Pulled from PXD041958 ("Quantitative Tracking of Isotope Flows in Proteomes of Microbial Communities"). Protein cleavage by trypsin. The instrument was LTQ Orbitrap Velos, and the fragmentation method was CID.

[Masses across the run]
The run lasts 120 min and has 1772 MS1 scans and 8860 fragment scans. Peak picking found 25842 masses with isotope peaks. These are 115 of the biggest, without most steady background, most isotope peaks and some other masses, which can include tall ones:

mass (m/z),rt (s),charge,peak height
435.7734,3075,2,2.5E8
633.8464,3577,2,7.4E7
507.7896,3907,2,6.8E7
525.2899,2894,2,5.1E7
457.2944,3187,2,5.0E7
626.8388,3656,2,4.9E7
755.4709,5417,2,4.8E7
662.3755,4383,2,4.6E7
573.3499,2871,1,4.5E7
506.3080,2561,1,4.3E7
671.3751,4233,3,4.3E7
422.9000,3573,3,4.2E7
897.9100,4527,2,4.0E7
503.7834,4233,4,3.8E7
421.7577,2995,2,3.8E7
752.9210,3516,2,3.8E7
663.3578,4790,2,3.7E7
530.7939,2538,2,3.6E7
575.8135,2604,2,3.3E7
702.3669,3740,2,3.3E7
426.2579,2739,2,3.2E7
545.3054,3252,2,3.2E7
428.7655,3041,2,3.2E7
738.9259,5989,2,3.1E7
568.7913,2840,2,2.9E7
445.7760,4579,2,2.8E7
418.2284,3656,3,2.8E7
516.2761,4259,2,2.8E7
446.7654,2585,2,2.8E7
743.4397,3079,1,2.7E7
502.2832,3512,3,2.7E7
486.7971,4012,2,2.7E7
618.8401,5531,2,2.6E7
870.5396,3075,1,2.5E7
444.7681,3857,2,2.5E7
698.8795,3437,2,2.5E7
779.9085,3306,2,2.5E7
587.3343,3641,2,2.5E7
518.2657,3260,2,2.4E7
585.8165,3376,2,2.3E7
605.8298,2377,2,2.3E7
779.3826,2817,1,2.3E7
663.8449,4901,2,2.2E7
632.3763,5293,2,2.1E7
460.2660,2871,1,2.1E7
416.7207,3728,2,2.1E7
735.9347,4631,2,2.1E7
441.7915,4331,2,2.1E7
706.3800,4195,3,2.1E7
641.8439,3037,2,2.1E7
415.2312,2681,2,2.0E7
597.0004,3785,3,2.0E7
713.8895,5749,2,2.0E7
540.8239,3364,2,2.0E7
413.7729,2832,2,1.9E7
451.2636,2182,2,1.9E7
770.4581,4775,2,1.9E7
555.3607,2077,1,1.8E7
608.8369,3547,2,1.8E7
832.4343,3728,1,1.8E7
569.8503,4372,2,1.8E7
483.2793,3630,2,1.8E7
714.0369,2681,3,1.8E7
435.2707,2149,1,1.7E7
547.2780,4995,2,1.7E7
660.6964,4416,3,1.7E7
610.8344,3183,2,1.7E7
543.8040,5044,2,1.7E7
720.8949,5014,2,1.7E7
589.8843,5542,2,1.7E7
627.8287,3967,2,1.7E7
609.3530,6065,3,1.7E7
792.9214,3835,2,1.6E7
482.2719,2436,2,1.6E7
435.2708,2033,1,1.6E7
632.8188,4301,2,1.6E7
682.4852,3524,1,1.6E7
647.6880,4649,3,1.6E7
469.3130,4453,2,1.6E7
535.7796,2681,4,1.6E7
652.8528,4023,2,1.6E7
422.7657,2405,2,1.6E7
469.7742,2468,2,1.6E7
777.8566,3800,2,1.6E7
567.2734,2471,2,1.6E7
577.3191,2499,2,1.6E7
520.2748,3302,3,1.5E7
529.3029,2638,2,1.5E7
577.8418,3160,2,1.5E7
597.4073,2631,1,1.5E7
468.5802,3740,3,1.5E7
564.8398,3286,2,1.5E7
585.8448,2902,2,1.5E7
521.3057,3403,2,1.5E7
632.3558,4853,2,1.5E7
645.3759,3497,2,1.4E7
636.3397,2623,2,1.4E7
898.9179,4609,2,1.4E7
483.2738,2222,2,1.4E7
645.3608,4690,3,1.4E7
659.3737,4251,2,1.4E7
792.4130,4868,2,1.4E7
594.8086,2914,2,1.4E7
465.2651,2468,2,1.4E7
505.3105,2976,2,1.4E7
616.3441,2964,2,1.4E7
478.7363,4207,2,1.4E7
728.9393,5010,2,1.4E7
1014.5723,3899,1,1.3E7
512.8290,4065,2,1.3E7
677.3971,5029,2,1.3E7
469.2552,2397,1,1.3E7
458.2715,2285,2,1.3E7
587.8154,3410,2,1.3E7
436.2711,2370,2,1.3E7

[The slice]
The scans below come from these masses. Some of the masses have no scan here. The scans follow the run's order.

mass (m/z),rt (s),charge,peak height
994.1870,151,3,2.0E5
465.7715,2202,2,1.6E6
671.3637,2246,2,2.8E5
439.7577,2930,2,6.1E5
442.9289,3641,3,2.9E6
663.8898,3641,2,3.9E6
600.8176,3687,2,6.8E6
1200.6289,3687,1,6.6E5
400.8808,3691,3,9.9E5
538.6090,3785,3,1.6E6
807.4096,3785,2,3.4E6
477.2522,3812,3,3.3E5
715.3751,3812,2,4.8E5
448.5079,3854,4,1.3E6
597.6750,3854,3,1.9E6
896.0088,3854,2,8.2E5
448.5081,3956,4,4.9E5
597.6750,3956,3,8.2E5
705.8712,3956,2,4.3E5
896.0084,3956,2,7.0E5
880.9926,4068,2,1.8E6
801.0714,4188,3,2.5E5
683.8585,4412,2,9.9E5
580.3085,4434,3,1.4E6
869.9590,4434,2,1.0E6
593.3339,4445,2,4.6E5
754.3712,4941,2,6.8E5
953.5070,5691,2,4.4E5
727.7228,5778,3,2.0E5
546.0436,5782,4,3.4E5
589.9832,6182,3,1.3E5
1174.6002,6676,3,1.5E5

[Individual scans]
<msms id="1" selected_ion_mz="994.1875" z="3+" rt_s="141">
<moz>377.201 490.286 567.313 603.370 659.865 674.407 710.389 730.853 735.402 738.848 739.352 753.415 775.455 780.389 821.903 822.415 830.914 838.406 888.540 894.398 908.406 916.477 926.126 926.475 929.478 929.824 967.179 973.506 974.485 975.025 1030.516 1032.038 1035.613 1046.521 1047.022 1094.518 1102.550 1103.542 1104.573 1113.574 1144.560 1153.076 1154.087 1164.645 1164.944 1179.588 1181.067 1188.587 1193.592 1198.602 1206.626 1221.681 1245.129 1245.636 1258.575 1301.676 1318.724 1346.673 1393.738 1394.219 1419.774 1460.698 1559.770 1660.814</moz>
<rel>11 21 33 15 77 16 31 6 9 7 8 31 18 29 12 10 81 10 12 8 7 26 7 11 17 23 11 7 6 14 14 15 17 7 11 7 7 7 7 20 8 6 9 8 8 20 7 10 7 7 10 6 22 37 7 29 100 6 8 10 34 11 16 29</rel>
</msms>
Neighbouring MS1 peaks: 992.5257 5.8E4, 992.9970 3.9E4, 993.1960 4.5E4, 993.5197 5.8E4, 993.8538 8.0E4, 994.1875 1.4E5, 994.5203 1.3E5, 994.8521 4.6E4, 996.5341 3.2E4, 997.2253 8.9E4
Assignments: 377.201 (y3+ +TEK), 490.286 (y4+ +I), 603.370 (y5+ +I), 674.407 (y6+ +A), 775.455 (y7+ +T), 888.540 (y8+ +I), 1035.613 (y9+ +F), 1164.645 (y10+ +E), 1221.681 (y11+ +G), 1318.724 (y12+ +P), 659.865 (y12++), 1419.774 (y13+ +T), 710.389 (y13++), 975.025 (y18++), 1032.038 (y19++ +N), 1113.574 (y20++ +Y), 1206.626 (y22++ +SV), 567.313 (b6+), 753.415 (b8+ +SV), 916.477 (b9+ +Y), 1030.516 (b10+ +N), 1198.602 (b12+ +PA), 1460.698 (b14+ +FD), 1559.770 (b15+ +V), 1660.814 (b16+ +T), 1104.573 (y20-H2O++), 1154.087 (y21-H2O++), 735.402 (b8-H2O+)
Putative peptide: IAPEGVSVYNPAFDVTPGEFITAIITEK at M+2
Conf.: 0.99

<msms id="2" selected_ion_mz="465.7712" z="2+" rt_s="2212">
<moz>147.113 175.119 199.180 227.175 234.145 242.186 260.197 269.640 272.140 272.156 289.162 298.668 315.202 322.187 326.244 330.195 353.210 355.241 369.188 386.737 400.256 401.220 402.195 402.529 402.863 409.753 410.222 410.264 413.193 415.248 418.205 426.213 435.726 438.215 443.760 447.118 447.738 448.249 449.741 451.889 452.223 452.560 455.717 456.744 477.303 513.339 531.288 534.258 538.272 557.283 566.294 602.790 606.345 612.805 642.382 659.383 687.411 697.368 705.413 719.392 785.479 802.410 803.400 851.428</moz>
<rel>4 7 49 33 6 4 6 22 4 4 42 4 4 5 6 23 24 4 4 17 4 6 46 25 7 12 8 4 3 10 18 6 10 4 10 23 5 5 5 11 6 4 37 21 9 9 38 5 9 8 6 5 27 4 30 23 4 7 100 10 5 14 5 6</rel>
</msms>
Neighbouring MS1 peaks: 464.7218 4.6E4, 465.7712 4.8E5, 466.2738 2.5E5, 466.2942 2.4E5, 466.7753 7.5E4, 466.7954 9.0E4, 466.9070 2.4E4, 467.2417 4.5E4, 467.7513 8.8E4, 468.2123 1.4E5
Assignments: 175.119 (y1+ +R), 289.162 (y2+ +N), 418.205 (y3+ +E), 531.288 (y4+ +I), 659.383 (y5+ +K), 330.195 (y5++), 386.737 (y6++ +I), 415.248 (y7++ +G), 400.256 (b4+), 513.339 (b5+ +I), 642.382 (b6+ +E)
Putative peptide: TGIKIENR
Conf.: 0.99

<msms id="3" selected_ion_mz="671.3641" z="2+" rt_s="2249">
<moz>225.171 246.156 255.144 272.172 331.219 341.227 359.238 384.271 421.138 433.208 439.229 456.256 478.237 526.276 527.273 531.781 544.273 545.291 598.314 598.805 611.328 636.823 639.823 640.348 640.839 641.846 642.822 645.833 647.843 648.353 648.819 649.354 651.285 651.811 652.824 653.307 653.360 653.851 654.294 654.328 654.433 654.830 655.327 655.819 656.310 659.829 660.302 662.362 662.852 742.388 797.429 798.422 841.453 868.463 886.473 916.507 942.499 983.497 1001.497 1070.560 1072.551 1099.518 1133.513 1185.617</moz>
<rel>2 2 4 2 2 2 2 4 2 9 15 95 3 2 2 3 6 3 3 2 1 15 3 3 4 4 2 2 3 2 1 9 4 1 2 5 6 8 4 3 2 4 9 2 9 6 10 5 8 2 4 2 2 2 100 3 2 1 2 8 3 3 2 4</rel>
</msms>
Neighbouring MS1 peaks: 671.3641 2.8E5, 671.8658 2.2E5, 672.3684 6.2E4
Assignments: 272.172 (y2+ +PR), 886.473 (y8+), 1001.497 (y9+ +D), 1072.551 (y10+ +A), 1185.617 (y11+ +L), 341.227 (b3+ +RLA), 456.256 (b4+ +D), 742.388 (b7+ +GTQ), 841.453 (b8+ +V), 942.499 (b9+ +T), 1070.560 (b10+ +Q), 255.144 (y2-NH3+), 868.463 (y8-H2O+), 983.497 (y9-H2O+), 439.229 (b4-NH3+), 527.273 (b10-NH3++), 662.362 (p-H2O++), 662.852 (p-NH3++)
Putative peptide: RLADGTQVTQPR
Conf.: 0.99

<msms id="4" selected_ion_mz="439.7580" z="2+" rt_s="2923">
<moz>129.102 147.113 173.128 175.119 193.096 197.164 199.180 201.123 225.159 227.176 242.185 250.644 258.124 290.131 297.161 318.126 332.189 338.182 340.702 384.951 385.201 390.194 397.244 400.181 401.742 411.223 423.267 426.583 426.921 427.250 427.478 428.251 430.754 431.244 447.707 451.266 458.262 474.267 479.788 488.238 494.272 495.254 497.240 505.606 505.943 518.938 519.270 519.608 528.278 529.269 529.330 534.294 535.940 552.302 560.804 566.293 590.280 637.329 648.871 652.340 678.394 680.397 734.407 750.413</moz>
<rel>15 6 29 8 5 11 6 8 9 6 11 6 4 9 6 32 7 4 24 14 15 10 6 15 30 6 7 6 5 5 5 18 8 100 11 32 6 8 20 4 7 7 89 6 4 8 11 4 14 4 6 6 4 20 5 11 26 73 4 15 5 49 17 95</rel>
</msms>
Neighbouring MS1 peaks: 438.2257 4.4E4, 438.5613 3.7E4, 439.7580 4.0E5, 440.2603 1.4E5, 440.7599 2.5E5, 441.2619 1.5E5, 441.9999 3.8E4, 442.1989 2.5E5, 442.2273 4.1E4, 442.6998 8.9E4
Assignments: 175.119 (y1+ +R), 338.182 (y2+ +Y), 451.266 (y3+ +L), 566.293 (y4+ +D), 637.329 (y5+ +A), 750.413 (y6+ +L), 242.185 (b2+ +KL), 428.251 (b4+ +AD), 225.159 (b2-NH3+), 411.223 (b4-NH3+), 430.754 (p-H2O++), 431.244 (p-NH3++)
Putative peptide: KLADLYR
Conf.: 0.99

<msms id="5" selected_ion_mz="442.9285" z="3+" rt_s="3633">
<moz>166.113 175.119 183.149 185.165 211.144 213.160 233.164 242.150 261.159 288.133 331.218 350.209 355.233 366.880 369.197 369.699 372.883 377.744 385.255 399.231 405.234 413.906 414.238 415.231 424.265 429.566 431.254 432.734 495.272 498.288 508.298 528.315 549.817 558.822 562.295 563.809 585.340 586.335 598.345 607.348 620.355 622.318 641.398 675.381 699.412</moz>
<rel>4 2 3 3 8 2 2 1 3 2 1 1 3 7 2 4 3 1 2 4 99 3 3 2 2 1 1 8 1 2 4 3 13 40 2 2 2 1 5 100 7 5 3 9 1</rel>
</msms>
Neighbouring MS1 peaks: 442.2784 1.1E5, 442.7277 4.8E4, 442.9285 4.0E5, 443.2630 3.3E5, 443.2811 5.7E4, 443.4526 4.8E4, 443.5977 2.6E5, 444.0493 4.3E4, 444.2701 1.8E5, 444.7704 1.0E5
Assignments: 175.119 (y1+ +R), 331.218 (y2+ +R), 166.113 (y2++), 508.298 (y8++), 558.822 (y9++ +T), 372.883 (y9+++), 607.348 (y10++ +P), 405.234 (y10+++), 211.144 (b2+ +IP), 549.817 (y9-H2O++), 598.345 (y10-H2O++), 183.149 (a2+)
Putative peptide: IPTEILISERR
Conf.: 0.90

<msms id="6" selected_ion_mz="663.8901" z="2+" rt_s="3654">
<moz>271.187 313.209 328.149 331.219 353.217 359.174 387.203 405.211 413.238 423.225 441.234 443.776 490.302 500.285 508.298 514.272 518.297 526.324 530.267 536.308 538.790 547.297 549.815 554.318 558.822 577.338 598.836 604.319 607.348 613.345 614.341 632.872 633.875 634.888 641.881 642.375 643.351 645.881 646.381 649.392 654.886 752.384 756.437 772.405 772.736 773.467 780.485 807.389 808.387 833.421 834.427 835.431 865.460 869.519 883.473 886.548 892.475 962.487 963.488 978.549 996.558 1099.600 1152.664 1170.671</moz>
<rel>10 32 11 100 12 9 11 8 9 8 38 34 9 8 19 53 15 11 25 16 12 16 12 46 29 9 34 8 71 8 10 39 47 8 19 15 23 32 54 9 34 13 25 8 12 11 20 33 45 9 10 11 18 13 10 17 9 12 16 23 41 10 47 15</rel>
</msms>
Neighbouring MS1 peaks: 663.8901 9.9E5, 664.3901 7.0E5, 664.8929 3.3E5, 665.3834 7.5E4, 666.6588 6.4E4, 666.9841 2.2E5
Same neutral mass as scan 5, in a different charge state and at about the same time. Recurring here: that scan's y2+, y8++, y9++ and y10++.
Assignments: 331.219 (y2+ +RR), 547.297 (y4+ +SE), 773.467 (y6+ +LI), 886.548 (y7+ +I), 443.776 (y7++), 508.298 (y8++ +E), 558.822 (y9++ +T), 607.348 (y10++ +P), 441.234 (b4+), 554.318 (b5+ +I), 780.485 (b7+ +LI), 996.558 (b9+ +SE), 1152.664 (b10+ +R), 313.209 (y2-H2O+), 530.267 (y4-NH3+), 642.375 (y5-H2O+), 643.351 (y5-NH3+), 756.437 (y6-NH3+), 869.519 (y7-NH3+), 1099.600 (y9-NH3+), 549.815 (y9-H2O++), 598.836 (y10-NH3++), 423.225 (b4-H2O+), 536.308 (b5-H2O+), 649.392 (b6-H2O+), 978.549 (b9-H2O+), 413.238 (a4+), 526.324 (a5+), 654.886 (p-H2O++), 328.149 (internal-PTE)
Putative peptide: IPTEILISERR
Conf.: 0.99

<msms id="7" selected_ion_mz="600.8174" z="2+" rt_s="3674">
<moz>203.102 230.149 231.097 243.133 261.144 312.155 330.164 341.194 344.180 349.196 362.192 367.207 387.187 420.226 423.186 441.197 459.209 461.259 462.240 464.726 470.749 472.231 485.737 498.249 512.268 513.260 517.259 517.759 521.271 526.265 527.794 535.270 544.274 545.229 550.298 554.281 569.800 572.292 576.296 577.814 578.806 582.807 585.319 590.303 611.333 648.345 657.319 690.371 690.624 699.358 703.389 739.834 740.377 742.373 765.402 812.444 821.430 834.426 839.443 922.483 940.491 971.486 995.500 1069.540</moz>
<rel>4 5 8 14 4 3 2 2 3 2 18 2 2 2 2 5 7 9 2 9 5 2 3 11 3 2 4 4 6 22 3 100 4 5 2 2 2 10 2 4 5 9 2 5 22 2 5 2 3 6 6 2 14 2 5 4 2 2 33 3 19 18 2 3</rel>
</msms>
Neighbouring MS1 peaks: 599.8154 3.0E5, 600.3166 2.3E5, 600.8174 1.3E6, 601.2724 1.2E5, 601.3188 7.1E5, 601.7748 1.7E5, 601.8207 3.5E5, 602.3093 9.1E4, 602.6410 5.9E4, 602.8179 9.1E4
Assignments: 261.144 (y2+ +EL), 362.192 (y3+ +T), 461.259 (y4+ +V), 590.303 (y5+ +E), 703.389 (y6+ +I), 834.426 (y7+ +M), 971.486 (y8+ +H), 550.298 (y9++ +K), 230.149 (b2+ +TK), 367.207 (b3+ +H), 498.249 (b4+ +M), 611.333 (b5+ +I), 740.377 (b6+ +E), 839.443 (b7+ +V), 420.226 (b7++), 940.491 (b8+ +T), 470.749 (b8++), 1069.540 (b9+ +E), 535.270 (b9++), 243.133 (y2-H2O+), 344.180 (y3-H2O+), 572.292 (y5-H2O+), 349.196 (b3-H2O+), 821.430 (b7-H2O+), 922.483 (b8-H2O+), 462.240 (b8-NH3++), 526.265 (b9-H2O++), 203.102 (internal-TE-CO), 231.097 (internal-TE), 312.155 (internal-EVT-H2O), 330.164 (internal-EVT), 459.209 (internal-EVTE)
Putative peptide: TKHMIEVTEL
Conf.: 0.99

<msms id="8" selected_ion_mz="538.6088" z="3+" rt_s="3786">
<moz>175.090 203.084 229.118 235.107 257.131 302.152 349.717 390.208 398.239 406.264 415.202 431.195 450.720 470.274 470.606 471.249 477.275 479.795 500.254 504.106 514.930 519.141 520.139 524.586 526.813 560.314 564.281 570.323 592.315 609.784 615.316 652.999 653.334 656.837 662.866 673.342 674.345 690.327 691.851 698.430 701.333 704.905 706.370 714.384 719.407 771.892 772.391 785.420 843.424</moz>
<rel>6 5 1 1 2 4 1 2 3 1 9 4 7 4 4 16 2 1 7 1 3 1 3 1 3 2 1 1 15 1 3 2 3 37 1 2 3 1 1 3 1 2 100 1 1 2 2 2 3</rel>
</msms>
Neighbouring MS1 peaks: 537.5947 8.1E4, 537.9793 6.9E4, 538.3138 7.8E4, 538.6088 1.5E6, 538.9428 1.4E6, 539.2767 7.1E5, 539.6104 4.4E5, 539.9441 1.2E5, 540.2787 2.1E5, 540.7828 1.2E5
Assignments: 564.281 (y6+), 701.333 (y7+ +H), 415.202 (y9++ +GA), 450.720 (y10++ +A), 500.254 (y11++ +V), 592.315 (y13++ +IA), 656.837 (y14++ +E), 706.370 (y15++ +V), 471.249 (y15+++), 771.892 (y16++ +M), 514.930 (y16+++), 203.084 (b2+ +AM), 302.152 (b3+ +V), 431.195 (b4+ +E), 615.316 (b6+ +IA), 714.384 (b7+ +V), 785.420 (b8+ +A), 175.090 (a2+), 229.118 (internal-VE), 772.391 (y16++ M+1)
Putative peptide: AMVEIAVAGAHGMTGAK
Conf.: 0.99

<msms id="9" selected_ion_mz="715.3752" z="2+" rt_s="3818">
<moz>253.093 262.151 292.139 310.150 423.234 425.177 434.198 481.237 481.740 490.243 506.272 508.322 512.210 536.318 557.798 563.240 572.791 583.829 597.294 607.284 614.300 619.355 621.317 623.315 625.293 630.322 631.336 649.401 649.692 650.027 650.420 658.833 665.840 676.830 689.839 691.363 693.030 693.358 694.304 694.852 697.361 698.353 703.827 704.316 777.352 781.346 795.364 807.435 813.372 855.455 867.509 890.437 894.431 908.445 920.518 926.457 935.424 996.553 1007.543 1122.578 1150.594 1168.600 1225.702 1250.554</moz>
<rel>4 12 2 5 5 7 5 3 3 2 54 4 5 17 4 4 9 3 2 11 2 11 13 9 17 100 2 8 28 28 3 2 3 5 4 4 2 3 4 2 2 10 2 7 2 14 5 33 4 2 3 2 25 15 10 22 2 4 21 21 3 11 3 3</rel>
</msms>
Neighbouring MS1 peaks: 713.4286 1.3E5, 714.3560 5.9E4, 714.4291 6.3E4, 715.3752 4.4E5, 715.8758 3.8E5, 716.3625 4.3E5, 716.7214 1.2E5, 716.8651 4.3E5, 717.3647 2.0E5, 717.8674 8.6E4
Assignments: 262.151 (y2+ +SR), 434.198 (y4+ +GD), 563.240 (y5+ +E), 781.346 (y7+ +AF), 894.431 (y8+ +L), 572.791 (y10++ +HI), 623.315 (y11++ +T), 658.833 (y12++ +A), 423.234 (b4+), 536.318 (b5+ +I), 649.401 (b6+ +L), 867.509 (b8+ +AF), 996.553 (b9+ +E), 1168.600 (b11+ +GD), 1150.594 (b11-H2O+), 508.322 (a5+), 292.139 (internal-ATH-H2O), 310.150 (internal-ATH)
Putative peptide: IATHILAFEGDSR
Conf.: 0.99

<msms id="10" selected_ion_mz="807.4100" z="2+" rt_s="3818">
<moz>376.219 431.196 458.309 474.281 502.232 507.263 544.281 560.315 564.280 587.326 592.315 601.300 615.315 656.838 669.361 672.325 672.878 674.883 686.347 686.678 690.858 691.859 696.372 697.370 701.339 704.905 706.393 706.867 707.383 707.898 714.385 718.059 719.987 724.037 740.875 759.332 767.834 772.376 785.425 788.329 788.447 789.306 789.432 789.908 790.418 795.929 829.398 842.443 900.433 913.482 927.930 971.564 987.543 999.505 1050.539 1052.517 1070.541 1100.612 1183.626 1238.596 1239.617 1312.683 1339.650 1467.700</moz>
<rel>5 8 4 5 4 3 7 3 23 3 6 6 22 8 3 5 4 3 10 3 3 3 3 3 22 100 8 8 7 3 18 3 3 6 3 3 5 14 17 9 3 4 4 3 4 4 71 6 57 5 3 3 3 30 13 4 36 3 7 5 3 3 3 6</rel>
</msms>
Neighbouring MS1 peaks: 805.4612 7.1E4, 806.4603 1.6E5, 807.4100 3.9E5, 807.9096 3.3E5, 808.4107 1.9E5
The same neutral mass as scan 8, at another charge. The peaks in common include scan 8's b4+, b6+, b7+, b8+, y6+, y7+, y13++ and y14++.
Assignments: 376.219 (y4+), 507.263 (y5+ +M), 564.280 (y6+ +G), 701.339 (y7+ +H), 772.376 (y8+ +A), 829.398 (y9+ +G), 900.433 (y10+ +A), 999.505 (y11+ +V), 1070.541 (y12+ +A), 1183.626 (y13+ +I), 592.315 (y13++), 656.838 (y14++ +E), 431.196 (b4+), 544.281 (b5+ +I), 615.315 (b6+ +A), 714.385 (b7+ +V), 785.425 (b8+ +A), 842.443 (b9+ +G), 913.482 (b10+ +A), 1050.539 (b11+ +H), 1238.596 (b13+ +GM), 1339.650 (b14+ +T), 1467.700 (b16+ +GA), 697.370 (y15-H2O++), 696.372 (b7-H2O+), 587.326 (a6+)
Putative peptide: AMVEIAVAGAHGMTGAK
Conf.: 0.99

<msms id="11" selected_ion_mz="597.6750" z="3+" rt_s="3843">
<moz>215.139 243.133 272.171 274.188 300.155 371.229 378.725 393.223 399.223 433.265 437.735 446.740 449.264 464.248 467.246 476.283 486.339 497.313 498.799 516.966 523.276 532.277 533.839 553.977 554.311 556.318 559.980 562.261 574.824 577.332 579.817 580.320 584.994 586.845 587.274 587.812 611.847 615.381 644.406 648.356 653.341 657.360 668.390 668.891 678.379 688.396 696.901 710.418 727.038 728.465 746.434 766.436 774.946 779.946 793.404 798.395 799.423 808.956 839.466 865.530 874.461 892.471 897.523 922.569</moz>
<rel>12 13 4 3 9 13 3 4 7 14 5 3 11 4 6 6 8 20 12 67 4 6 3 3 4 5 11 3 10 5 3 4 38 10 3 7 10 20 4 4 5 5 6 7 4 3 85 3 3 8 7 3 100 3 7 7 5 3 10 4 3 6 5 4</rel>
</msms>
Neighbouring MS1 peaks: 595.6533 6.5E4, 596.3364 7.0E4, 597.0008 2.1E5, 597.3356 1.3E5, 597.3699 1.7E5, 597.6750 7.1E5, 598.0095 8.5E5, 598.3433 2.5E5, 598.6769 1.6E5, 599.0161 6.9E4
Assignments: 274.188 (y2+ +VR), 486.339 (y4+ +VI), 615.381 (y5+ +E), 728.465 (y6+ +I), 865.530 (y7+ +H), 433.265 (y7++), 497.313 (y8++ +K), 611.847 (y10++ +ND), 668.390 (y11++ +I), 696.901 (y12++ +G), 746.434 (y13++ +V), 774.946 (y14++ +G), 516.966 (y14+++), 839.466 (y15++ +Q[+0.9840]), 559.980 (y15+++), 243.133 (b2+ +LQ[+0.9840]), 300.155 (b3+ +G), 399.223 (b4+ +V), 798.395 (b8+), 532.277 (b10++ +KH), 653.341 (b12++ +IE), 808.956 (b15++ +VIV), 766.436 (y14-NH3++), 523.276 (b10-H2O++), 579.817 (b11-H2O++), 215.139 (a2+), 371.229 (a4+), 580.320 (b11-H2O++ M+1), 668.891 (y11++ M+1)
Putative peptide: LQ[+0.9840]GVGINDKHIEVIVR
Conf.: 0.99

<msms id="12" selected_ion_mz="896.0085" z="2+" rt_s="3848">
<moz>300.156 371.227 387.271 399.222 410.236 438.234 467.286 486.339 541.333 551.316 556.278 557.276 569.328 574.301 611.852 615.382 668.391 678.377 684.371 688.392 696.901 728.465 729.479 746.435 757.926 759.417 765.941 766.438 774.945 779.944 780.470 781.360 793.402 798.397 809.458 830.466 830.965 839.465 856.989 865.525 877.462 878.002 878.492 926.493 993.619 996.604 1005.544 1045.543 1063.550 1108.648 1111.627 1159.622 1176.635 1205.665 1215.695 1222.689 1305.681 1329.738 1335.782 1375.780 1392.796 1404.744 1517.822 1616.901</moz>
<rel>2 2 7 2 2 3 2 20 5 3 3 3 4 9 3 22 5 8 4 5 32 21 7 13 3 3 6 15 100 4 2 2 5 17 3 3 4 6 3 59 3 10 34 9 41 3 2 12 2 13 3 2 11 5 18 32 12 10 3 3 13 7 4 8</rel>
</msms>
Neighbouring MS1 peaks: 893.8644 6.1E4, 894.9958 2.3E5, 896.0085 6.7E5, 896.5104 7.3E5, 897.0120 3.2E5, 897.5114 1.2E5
The same neutral mass as scan 11, at another charge and at about the same time. The peaks in common include that scan's y6+, y7+, y10++, y11++, y12++, y13++, y14++ and y15++.
Assignments: 387.271 (y3+ +IVR), 486.339 (y4+ +V), 615.382 (y5+ +E), 728.465 (y6+ +I), 865.525 (y7+ +H), 993.619 (y8+ +K), 1108.648 (y9+ +D), 1222.689 (y10+ +N), 611.852 (y10++), 1335.782 (y11+ +I), 668.391 (y11++), 1392.796 (y12+ +G), 696.901 (y12++), 746.435 (y13++ +V), 774.945 (y14++ +G), 839.465 (y15++ +Q[+0.9840]), 300.156 (b3+ +LQ[+0.9840]G), 399.222 (b4+ +V), 569.328 (b6+ +GI), 798.397 (b8+ +ND), 926.493 (b9+ +K), 1063.550 (b10+ +H), 1176.635 (b11+ +I), 1305.681 (b12+ +E), 1404.744 (b13+ +V), 1517.822 (b14+ +I), 759.417 (b14++), 1616.901 (b15+ +V), 1205.665 (y10-NH3+), 1375.780 (y12-NH3+), 688.392 (y12-NH3++), 765.941 (y14-H2O++), 766.438 (y14-NH3++), 830.466 (y15-H2O++), 438.234 (b5-H2O+), 551.316 (b6-H2O+), 1045.543 (b10-H2O+), 371.227 (a4+), 541.333 (a6+), 830.965 (y15-H2O++ M+1)
Putative peptide: LQ[+0.9840]GVGINDKHIEVIVR
Conf.: 0.99

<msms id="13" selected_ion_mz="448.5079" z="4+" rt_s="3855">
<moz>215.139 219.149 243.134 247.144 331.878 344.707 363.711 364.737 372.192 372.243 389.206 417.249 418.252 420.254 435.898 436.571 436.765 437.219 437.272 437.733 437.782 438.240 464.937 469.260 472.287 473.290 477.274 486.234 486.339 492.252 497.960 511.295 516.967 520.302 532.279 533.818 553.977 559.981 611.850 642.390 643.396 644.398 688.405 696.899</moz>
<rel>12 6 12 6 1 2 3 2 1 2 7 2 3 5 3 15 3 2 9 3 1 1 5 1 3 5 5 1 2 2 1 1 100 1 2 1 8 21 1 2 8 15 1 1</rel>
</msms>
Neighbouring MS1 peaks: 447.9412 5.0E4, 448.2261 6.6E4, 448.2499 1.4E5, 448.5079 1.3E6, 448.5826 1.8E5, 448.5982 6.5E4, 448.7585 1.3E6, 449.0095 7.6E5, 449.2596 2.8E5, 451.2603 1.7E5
Same neutral mass as scan 12, in a different charge state and at about the same time. Recurring here: scan 12's y4+, y10++ and y12++.
Assignments: 486.339 (y4+), 364.737 (y6++ +IE), 331.878 (y8+++ +KH), 611.850 (y10++ +ND), 696.899 (y12++ +GI), 464.937 (y12+++), 497.960 (y13+++ +V), 516.967 (y14+++ +G), 559.981 (y15+++ +Q[+0.9840]), 243.134 (b2+ +LQ[+0.9840]), 532.279 (b10++), 435.898 (b12+++ +IE), 215.139 (a2+)
Putative peptide: LQ[+0.9840]GVGINDKHIEVIVR
Conf.: 0.95

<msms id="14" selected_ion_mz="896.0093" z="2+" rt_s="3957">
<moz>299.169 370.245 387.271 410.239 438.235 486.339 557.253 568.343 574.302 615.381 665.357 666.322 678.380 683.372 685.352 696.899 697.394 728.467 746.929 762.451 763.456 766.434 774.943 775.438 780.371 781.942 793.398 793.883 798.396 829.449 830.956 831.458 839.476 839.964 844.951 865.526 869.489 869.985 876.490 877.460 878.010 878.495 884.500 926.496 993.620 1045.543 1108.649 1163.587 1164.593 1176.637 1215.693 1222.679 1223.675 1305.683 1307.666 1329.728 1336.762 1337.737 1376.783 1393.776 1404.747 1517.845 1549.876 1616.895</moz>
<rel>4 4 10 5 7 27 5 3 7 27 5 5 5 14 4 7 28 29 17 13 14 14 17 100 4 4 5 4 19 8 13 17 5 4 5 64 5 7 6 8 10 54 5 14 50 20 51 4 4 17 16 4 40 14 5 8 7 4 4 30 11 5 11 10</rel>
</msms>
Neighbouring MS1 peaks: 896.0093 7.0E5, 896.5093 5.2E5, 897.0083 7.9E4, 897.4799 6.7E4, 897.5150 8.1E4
Same neutral mass as scan 11, in a different charge state, but 2 min later. A modification may sit on another residue here, which would move the fragments between the two sites. The peaks in common include scan 11's b8+, y4+, y5+, y6+, y7+ and y15++.
Assignments: 387.271 (y3+ +IVR), 486.339 (y4+ +V), 615.381 (y5+ +E), 728.467 (y6+ +I), 865.526 (y7+ +H), 993.620 (y8+ +K), 1108.649 (y9+ +D), 1223.675 (y10+ +N[+0.9840]), 1336.762 (y11+ +I), 1393.776 (y12+ +G), 697.394 (y12++), 746.929 (y13++ +V), 1549.876 (y14+ +G), 775.438 (y14++), 839.476 (y15++ +Q), 299.169 (b3+ +LQG), 568.343 (b6+ +VGI), 683.372 (b7+ +N[+0.9840]), 798.396 (b8+ +D), 926.496 (b9+ +K), 1176.637 (b11+ +HI), 1305.683 (b12+ +E), 1404.747 (b13+ +V), 1517.845 (b14+ +I), 1616.895 (b15+ +V), 370.245 (y3-NH3+), 766.434 (y14-H2O++), 830.956 (y15-NH3++), 438.235 (b5-NH3+), 665.357 (b7-H2O+), 1045.543 (b10-H2O+), 831.458 (y15-NH3++ M+1)
Putative peptide: LQGVGIN[+0.9840]DKHIEVIVR
Conf.: 0.99

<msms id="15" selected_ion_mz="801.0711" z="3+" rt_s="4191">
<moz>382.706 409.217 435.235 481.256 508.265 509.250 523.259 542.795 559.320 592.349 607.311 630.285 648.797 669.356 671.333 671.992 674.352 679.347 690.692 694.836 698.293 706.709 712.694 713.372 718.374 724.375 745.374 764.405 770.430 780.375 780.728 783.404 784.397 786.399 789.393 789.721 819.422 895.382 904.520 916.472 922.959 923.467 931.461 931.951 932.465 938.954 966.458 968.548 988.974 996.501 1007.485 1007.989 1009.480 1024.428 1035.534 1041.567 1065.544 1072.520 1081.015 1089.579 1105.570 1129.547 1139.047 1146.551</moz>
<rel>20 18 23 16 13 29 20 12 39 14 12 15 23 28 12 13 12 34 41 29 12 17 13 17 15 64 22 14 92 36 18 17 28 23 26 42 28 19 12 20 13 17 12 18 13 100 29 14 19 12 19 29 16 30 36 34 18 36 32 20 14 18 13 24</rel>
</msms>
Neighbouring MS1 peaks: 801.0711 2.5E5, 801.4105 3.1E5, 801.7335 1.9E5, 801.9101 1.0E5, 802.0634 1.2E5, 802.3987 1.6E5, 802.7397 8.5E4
Assignments: no ion series assigned
Putative peptide: none found

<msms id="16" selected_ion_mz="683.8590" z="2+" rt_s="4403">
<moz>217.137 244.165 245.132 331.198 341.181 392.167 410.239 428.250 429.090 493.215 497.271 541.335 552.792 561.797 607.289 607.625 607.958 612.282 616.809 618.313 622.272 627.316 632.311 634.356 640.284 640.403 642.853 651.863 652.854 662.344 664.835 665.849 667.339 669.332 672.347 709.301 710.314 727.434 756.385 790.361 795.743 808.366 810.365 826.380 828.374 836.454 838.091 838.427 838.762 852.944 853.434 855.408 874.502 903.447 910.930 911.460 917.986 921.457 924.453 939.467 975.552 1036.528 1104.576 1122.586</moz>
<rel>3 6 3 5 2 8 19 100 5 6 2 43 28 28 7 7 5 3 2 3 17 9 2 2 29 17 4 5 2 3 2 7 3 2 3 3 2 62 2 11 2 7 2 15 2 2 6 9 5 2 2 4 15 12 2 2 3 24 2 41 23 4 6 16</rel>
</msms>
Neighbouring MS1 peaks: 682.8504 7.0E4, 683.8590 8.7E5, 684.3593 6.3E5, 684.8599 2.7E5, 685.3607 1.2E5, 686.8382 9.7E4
Assignments: no ion series assigned
Putative peptide: unidentified

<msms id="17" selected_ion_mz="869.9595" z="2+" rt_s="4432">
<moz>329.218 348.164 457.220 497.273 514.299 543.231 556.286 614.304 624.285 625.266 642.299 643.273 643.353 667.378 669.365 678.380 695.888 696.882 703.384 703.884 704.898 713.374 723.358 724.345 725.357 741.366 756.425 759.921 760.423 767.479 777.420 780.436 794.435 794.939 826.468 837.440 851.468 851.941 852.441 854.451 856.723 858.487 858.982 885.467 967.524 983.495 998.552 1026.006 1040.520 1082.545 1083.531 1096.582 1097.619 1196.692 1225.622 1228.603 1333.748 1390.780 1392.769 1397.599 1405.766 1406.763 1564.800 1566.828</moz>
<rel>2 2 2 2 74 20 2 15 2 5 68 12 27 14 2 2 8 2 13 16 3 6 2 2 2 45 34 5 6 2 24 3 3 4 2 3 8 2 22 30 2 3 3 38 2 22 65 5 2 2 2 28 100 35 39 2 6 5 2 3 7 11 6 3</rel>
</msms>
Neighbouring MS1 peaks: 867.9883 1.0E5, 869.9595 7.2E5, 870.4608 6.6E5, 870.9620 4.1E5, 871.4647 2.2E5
Assignments: 514.299 (y4+), 756.425 (y6+ +IE), 885.467 (y7+ +E), 998.552 (y8+ +L), 1097.619 (y9+ +V), 1196.692 (y10+ +V), 1333.748 (y11+ +H), 667.378 (y11++), 1390.780 (y12+ +G), 695.888 (y12++), 777.420 (y13++ +Y), 543.231 (b5+), 642.299 (b6+ +V), 741.366 (b7+ +V), 854.451 (b8+ +L), 983.495 (b9+ +E), 1096.582 (b10+ +I), 1225.622 (b11+ +E), 1564.800 (b14+ +PLE), 497.273 (y4-NH3+), 624.285 (b6-H2O+), 723.358 (b7-H2O+), 724.345 (b7-NH3+), 614.304 (a6+), 713.374 (a7+), 457.220 (internal-YGHV)
Putative peptide: GQYGHVVLEIEPLER
Conf.: 0.99

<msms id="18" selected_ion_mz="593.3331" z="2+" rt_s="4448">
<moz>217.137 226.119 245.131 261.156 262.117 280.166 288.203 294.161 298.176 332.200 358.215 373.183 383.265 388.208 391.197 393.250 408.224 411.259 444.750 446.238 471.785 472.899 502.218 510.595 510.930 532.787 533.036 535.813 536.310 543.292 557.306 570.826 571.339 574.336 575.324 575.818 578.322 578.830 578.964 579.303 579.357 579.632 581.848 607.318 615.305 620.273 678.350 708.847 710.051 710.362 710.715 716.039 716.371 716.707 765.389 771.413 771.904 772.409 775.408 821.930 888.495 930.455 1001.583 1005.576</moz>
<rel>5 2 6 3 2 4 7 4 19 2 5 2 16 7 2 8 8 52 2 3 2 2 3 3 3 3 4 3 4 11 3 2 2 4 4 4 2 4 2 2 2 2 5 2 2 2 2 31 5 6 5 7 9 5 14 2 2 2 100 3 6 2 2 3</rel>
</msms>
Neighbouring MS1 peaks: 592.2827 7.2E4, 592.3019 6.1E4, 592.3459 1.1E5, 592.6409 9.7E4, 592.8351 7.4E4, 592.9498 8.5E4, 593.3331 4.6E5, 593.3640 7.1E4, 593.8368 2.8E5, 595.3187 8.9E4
Assignments: 607.318 (y5+), 678.350 (y6+ +A), 775.408 (y7+ +P), 388.208 (y7++), 888.495 (y8+ +L), 444.750 (y8++), 1001.583 (y9+ +L), 298.176 (b3+ +SPL), 411.259 (b4+ +L), 280.166 (b3-H2O+), 393.250 (b4-H2O+), 383.265 (a4+), 226.119 (internal-PAG)
Putative peptide: SPLLPAGEVFR
Conf.: 0.99

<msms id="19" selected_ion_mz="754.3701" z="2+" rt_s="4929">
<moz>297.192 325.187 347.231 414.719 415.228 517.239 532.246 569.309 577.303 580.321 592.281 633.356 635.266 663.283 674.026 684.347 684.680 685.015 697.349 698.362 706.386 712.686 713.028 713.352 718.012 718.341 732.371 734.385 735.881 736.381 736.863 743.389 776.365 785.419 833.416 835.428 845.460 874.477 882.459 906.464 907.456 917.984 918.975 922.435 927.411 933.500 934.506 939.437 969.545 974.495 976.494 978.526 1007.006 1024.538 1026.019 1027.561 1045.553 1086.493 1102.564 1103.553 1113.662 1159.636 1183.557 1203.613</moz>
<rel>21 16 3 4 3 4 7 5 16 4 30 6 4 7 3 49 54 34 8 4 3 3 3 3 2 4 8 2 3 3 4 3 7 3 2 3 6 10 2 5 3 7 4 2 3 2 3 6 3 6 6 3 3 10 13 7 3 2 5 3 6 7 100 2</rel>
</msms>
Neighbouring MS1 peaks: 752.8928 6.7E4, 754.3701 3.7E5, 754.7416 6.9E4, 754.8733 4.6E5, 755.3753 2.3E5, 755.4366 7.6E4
Assignments: 532.246 (y4+), 663.283 (y5+ +M), 776.365 (y6+ +L), 939.437 (y7+ +Y), 1086.493 (y8+ +F), 1183.557 (y9+ +P), 592.281 (y9++), 697.349 (y11++ +PI), 325.187 (b4+), 569.309 (b6+ +PF), 732.371 (b7+ +Y), 845.460 (b8+ +L), 976.494 (b9+ +M), 297.192 (a4+)
Putative peptide: GGPIPFYLMNQDR
Conf.: 0.99

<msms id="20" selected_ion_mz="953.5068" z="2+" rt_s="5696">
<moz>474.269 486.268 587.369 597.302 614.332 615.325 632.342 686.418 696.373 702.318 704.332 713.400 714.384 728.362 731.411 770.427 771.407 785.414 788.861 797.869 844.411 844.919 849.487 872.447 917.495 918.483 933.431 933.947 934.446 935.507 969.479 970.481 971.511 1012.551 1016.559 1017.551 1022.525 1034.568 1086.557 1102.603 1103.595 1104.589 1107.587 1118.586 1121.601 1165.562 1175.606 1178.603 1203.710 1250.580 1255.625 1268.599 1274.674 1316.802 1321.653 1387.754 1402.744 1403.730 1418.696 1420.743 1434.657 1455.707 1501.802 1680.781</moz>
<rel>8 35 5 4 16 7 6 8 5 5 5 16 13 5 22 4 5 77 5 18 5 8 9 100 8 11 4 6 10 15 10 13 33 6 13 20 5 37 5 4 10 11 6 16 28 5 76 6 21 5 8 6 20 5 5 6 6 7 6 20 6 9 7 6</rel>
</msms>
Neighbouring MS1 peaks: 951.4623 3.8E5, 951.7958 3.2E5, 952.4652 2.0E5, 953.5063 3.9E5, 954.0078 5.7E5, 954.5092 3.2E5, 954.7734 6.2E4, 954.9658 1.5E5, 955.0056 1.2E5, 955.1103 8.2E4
Assignments: 486.268 (y4+), 785.414 (y7+ +PTT), 872.447 (y8+ +S), 971.511 (y9+ +V), 1118.586 (y10+ +F), 1175.606 (y11+ +G), 1274.674 (y12+ +V), 1387.754 (y13+ +L), 1501.802 (y14+ +N), 632.342 (b6+), 731.411 (b7+ +V), 935.507 (b9+ +GF), 1034.568 (b10+ +V), 1121.601 (b11+ +S), 1420.743 (b14+ +PTT), 614.332 (b6-H2O+), 713.400 (b7-H2O+), 714.384 (b7-NH3+), 770.427 (b8-H2O+), 771.407 (b8-NH3+), 917.495 (b9-H2O+), 1016.559 (b10-H2O+), 1103.595 (b11-H2O+), 1402.744 (b14-H2O+), 1403.730 (b14-NH3+), 1104.589 (b11-H2O+ M+1)
Putative peptide: SFGINLVGFVSPTTPVDR
Conf.: 0.99

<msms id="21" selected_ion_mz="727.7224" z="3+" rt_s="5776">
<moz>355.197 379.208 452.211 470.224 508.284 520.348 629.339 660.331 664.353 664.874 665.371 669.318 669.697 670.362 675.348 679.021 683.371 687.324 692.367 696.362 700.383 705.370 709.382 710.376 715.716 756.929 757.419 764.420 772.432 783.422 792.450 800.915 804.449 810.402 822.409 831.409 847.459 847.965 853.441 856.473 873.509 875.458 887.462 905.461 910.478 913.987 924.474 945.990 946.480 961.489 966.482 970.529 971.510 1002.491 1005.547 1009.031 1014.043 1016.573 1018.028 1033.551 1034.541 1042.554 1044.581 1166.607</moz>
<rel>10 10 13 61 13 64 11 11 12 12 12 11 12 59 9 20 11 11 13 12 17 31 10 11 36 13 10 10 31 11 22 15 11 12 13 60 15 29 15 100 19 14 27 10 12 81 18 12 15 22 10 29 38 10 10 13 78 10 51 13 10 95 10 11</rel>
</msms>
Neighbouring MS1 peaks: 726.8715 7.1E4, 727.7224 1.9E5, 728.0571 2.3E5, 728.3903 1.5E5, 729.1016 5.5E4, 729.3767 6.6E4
Assignments: 520.348 (y4+), 772.432 (y6+ +HD), 887.462 (y7+ +D), 508.284 (y8++ +K), 629.339 (y10++ +LE), 700.383 (y12++ +AA), 756.929 (y13++ +L), 792.450 (y14++ +A), 856.473 (y15++ +Q), 913.987 (y16++ +D), 970.529 (y17++ +L), 1014.043 (y18++ +S), 1042.554 (y19++ +G), 355.197 (b4+), 470.224 (b5+ +D), 669.318 (b7+ +QA), 853.441 (b9+ +LA), 924.474 (b10+ +A), 1166.607 (b12+ +LE), 705.370 (b14++ +KD), 831.409 (b16++ +HD), 961.489 (b18++ +FL), 1018.028 (b19++ +L), 847.459 (y15-H2O++), 847.965 (y15-NH3++), 1033.551 (y19-H2O++), 452.211 (b5-H2O+), 696.362 (b14-H2O++), 822.409 (b16-H2O++), 1009.031 (b19-H2O++)
Putative peptide: PGSLDQALAALEKDHDFLLK
Conf.: 0.99

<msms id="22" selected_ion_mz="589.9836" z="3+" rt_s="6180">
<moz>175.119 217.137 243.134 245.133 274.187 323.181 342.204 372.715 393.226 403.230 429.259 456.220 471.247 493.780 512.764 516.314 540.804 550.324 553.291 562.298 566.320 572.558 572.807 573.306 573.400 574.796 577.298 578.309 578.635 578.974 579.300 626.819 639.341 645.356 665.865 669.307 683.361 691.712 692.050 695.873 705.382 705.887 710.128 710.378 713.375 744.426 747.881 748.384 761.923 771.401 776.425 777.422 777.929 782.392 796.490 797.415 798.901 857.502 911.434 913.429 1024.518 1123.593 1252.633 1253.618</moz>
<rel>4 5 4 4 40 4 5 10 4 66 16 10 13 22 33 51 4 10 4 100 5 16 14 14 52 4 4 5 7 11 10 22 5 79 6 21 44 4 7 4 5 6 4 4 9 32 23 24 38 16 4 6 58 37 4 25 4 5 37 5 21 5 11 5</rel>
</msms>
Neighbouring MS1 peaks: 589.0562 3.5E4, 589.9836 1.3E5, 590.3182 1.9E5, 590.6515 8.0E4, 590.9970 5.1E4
Assignments: 175.119 (y1+ +R), 274.187 (y2+ +V), 403.230 (y3+ +E), 516.314 (y4+ +L), 645.356 (y5+ +E), 323.181 (y5++), 744.426 (y6+ +V), 372.715 (y6++), 857.502 (y7+ +L), 429.259 (y7++), 493.780 (y8++ +E), 550.324 (y9++ +L), 777.422 (y13++), 669.307 (b6+), 782.392 (b7+ +L), 911.434 (b8+ +E), 1024.518 (b9+ +L), 1123.593 (b10+ +V), 1252.633 (b11+ +E), 243.134 (internal-EL), 342.204 (internal-ELV), 471.247 (internal-ELVE)
Putative peptide: VDDPELLELVELEVR
Conf.: 0.99

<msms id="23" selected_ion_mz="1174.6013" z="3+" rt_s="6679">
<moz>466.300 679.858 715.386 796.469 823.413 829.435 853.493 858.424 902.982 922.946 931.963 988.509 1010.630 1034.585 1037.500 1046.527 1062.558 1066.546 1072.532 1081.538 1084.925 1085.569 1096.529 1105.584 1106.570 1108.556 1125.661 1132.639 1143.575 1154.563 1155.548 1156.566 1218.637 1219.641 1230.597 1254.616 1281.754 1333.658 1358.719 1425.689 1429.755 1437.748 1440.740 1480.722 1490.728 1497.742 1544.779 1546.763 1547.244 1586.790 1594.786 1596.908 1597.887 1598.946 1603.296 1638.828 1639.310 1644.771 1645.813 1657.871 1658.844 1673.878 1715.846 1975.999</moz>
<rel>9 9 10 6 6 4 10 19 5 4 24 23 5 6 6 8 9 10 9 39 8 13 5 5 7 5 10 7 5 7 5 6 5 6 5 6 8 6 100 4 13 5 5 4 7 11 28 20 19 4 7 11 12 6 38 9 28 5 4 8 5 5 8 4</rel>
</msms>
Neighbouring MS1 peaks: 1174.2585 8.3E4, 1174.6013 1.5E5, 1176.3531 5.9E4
Assignments: 1132.639 (y10+), 1358.719 (y12+ +PE), 679.858 (y12++), 1429.755 (y13+ +A), 715.386 (y13++), 1544.779 (y14+ +D), 1657.871 (y15+ +I), 829.435 (y15++), 902.982 (y16++ +F), 466.300 (b5+), 1066.546 (b11+), 1254.616 (b13+ +TS), 1497.742 (b16+ +GSV), 1715.846 (b18+ +FA), 1975.999 (b20+ +FI), 1218.637 (y23-H2O++), 1333.658 (y25-H2O++)
Putative peptide: LGVPVTDGPTETSGSVFAFIDAPEGYEIELIAPK at M+2
Conf.: 0.90

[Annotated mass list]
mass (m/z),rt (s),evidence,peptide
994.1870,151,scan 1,IAPEGVSVYNPAFDVTPGEFITAIITEK at M+2
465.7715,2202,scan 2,TGIKIENR
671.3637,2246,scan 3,RLADGTQVTQPR
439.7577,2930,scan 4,KLADLYR
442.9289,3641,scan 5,IPTEILISERR
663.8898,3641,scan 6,IPTEILISERR
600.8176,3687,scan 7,TKHMIEVTEL
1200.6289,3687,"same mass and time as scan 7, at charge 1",TKHMIEVTEL
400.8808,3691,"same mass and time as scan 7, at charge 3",TKHMIEVTEL
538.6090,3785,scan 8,AMVEIAVAGAHGMTGAK
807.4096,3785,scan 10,AMVEIAVAGAHGMTGAK
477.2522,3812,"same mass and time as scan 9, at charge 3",IATHILAFEGDSR
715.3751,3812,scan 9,IATHILAFEGDSR
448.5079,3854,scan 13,LQ[+0.9840]GVGINDKHIEVIVR
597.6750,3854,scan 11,LQ[+0.9840]GVGINDKHIEVIVR
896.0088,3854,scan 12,LQ[+0.9840]GVGINDKHIEVIVR
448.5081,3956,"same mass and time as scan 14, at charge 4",LQGVGIN[+0.9840]DKHIEVIVR
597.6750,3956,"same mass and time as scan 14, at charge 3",LQGVGIN[+0.9840]DKHIEVIVR
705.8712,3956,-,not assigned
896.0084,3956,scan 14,LQGVGIN[+0.9840]DKHIEVIVR
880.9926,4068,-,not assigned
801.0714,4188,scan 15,not assigned
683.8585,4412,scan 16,not assigned
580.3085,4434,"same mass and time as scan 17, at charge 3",GQYGHVVLEIEPLER
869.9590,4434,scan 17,GQYGHVVLEIEPLER
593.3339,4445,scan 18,SPLLPAGEVFR
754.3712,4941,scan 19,GGPIPFYLMNQDR
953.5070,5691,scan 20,SFGINLVGFVSPTTPVDR
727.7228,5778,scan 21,PGSLDQALAALEKDHDFLLK
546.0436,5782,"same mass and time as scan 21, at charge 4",PGSLDQALAALEKDHDFLLK
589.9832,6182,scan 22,VDDPELLELVELEVR
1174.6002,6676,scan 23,LGVPVTDGPTETSGSVFAFIDAPEGYEIELIAPK at M+2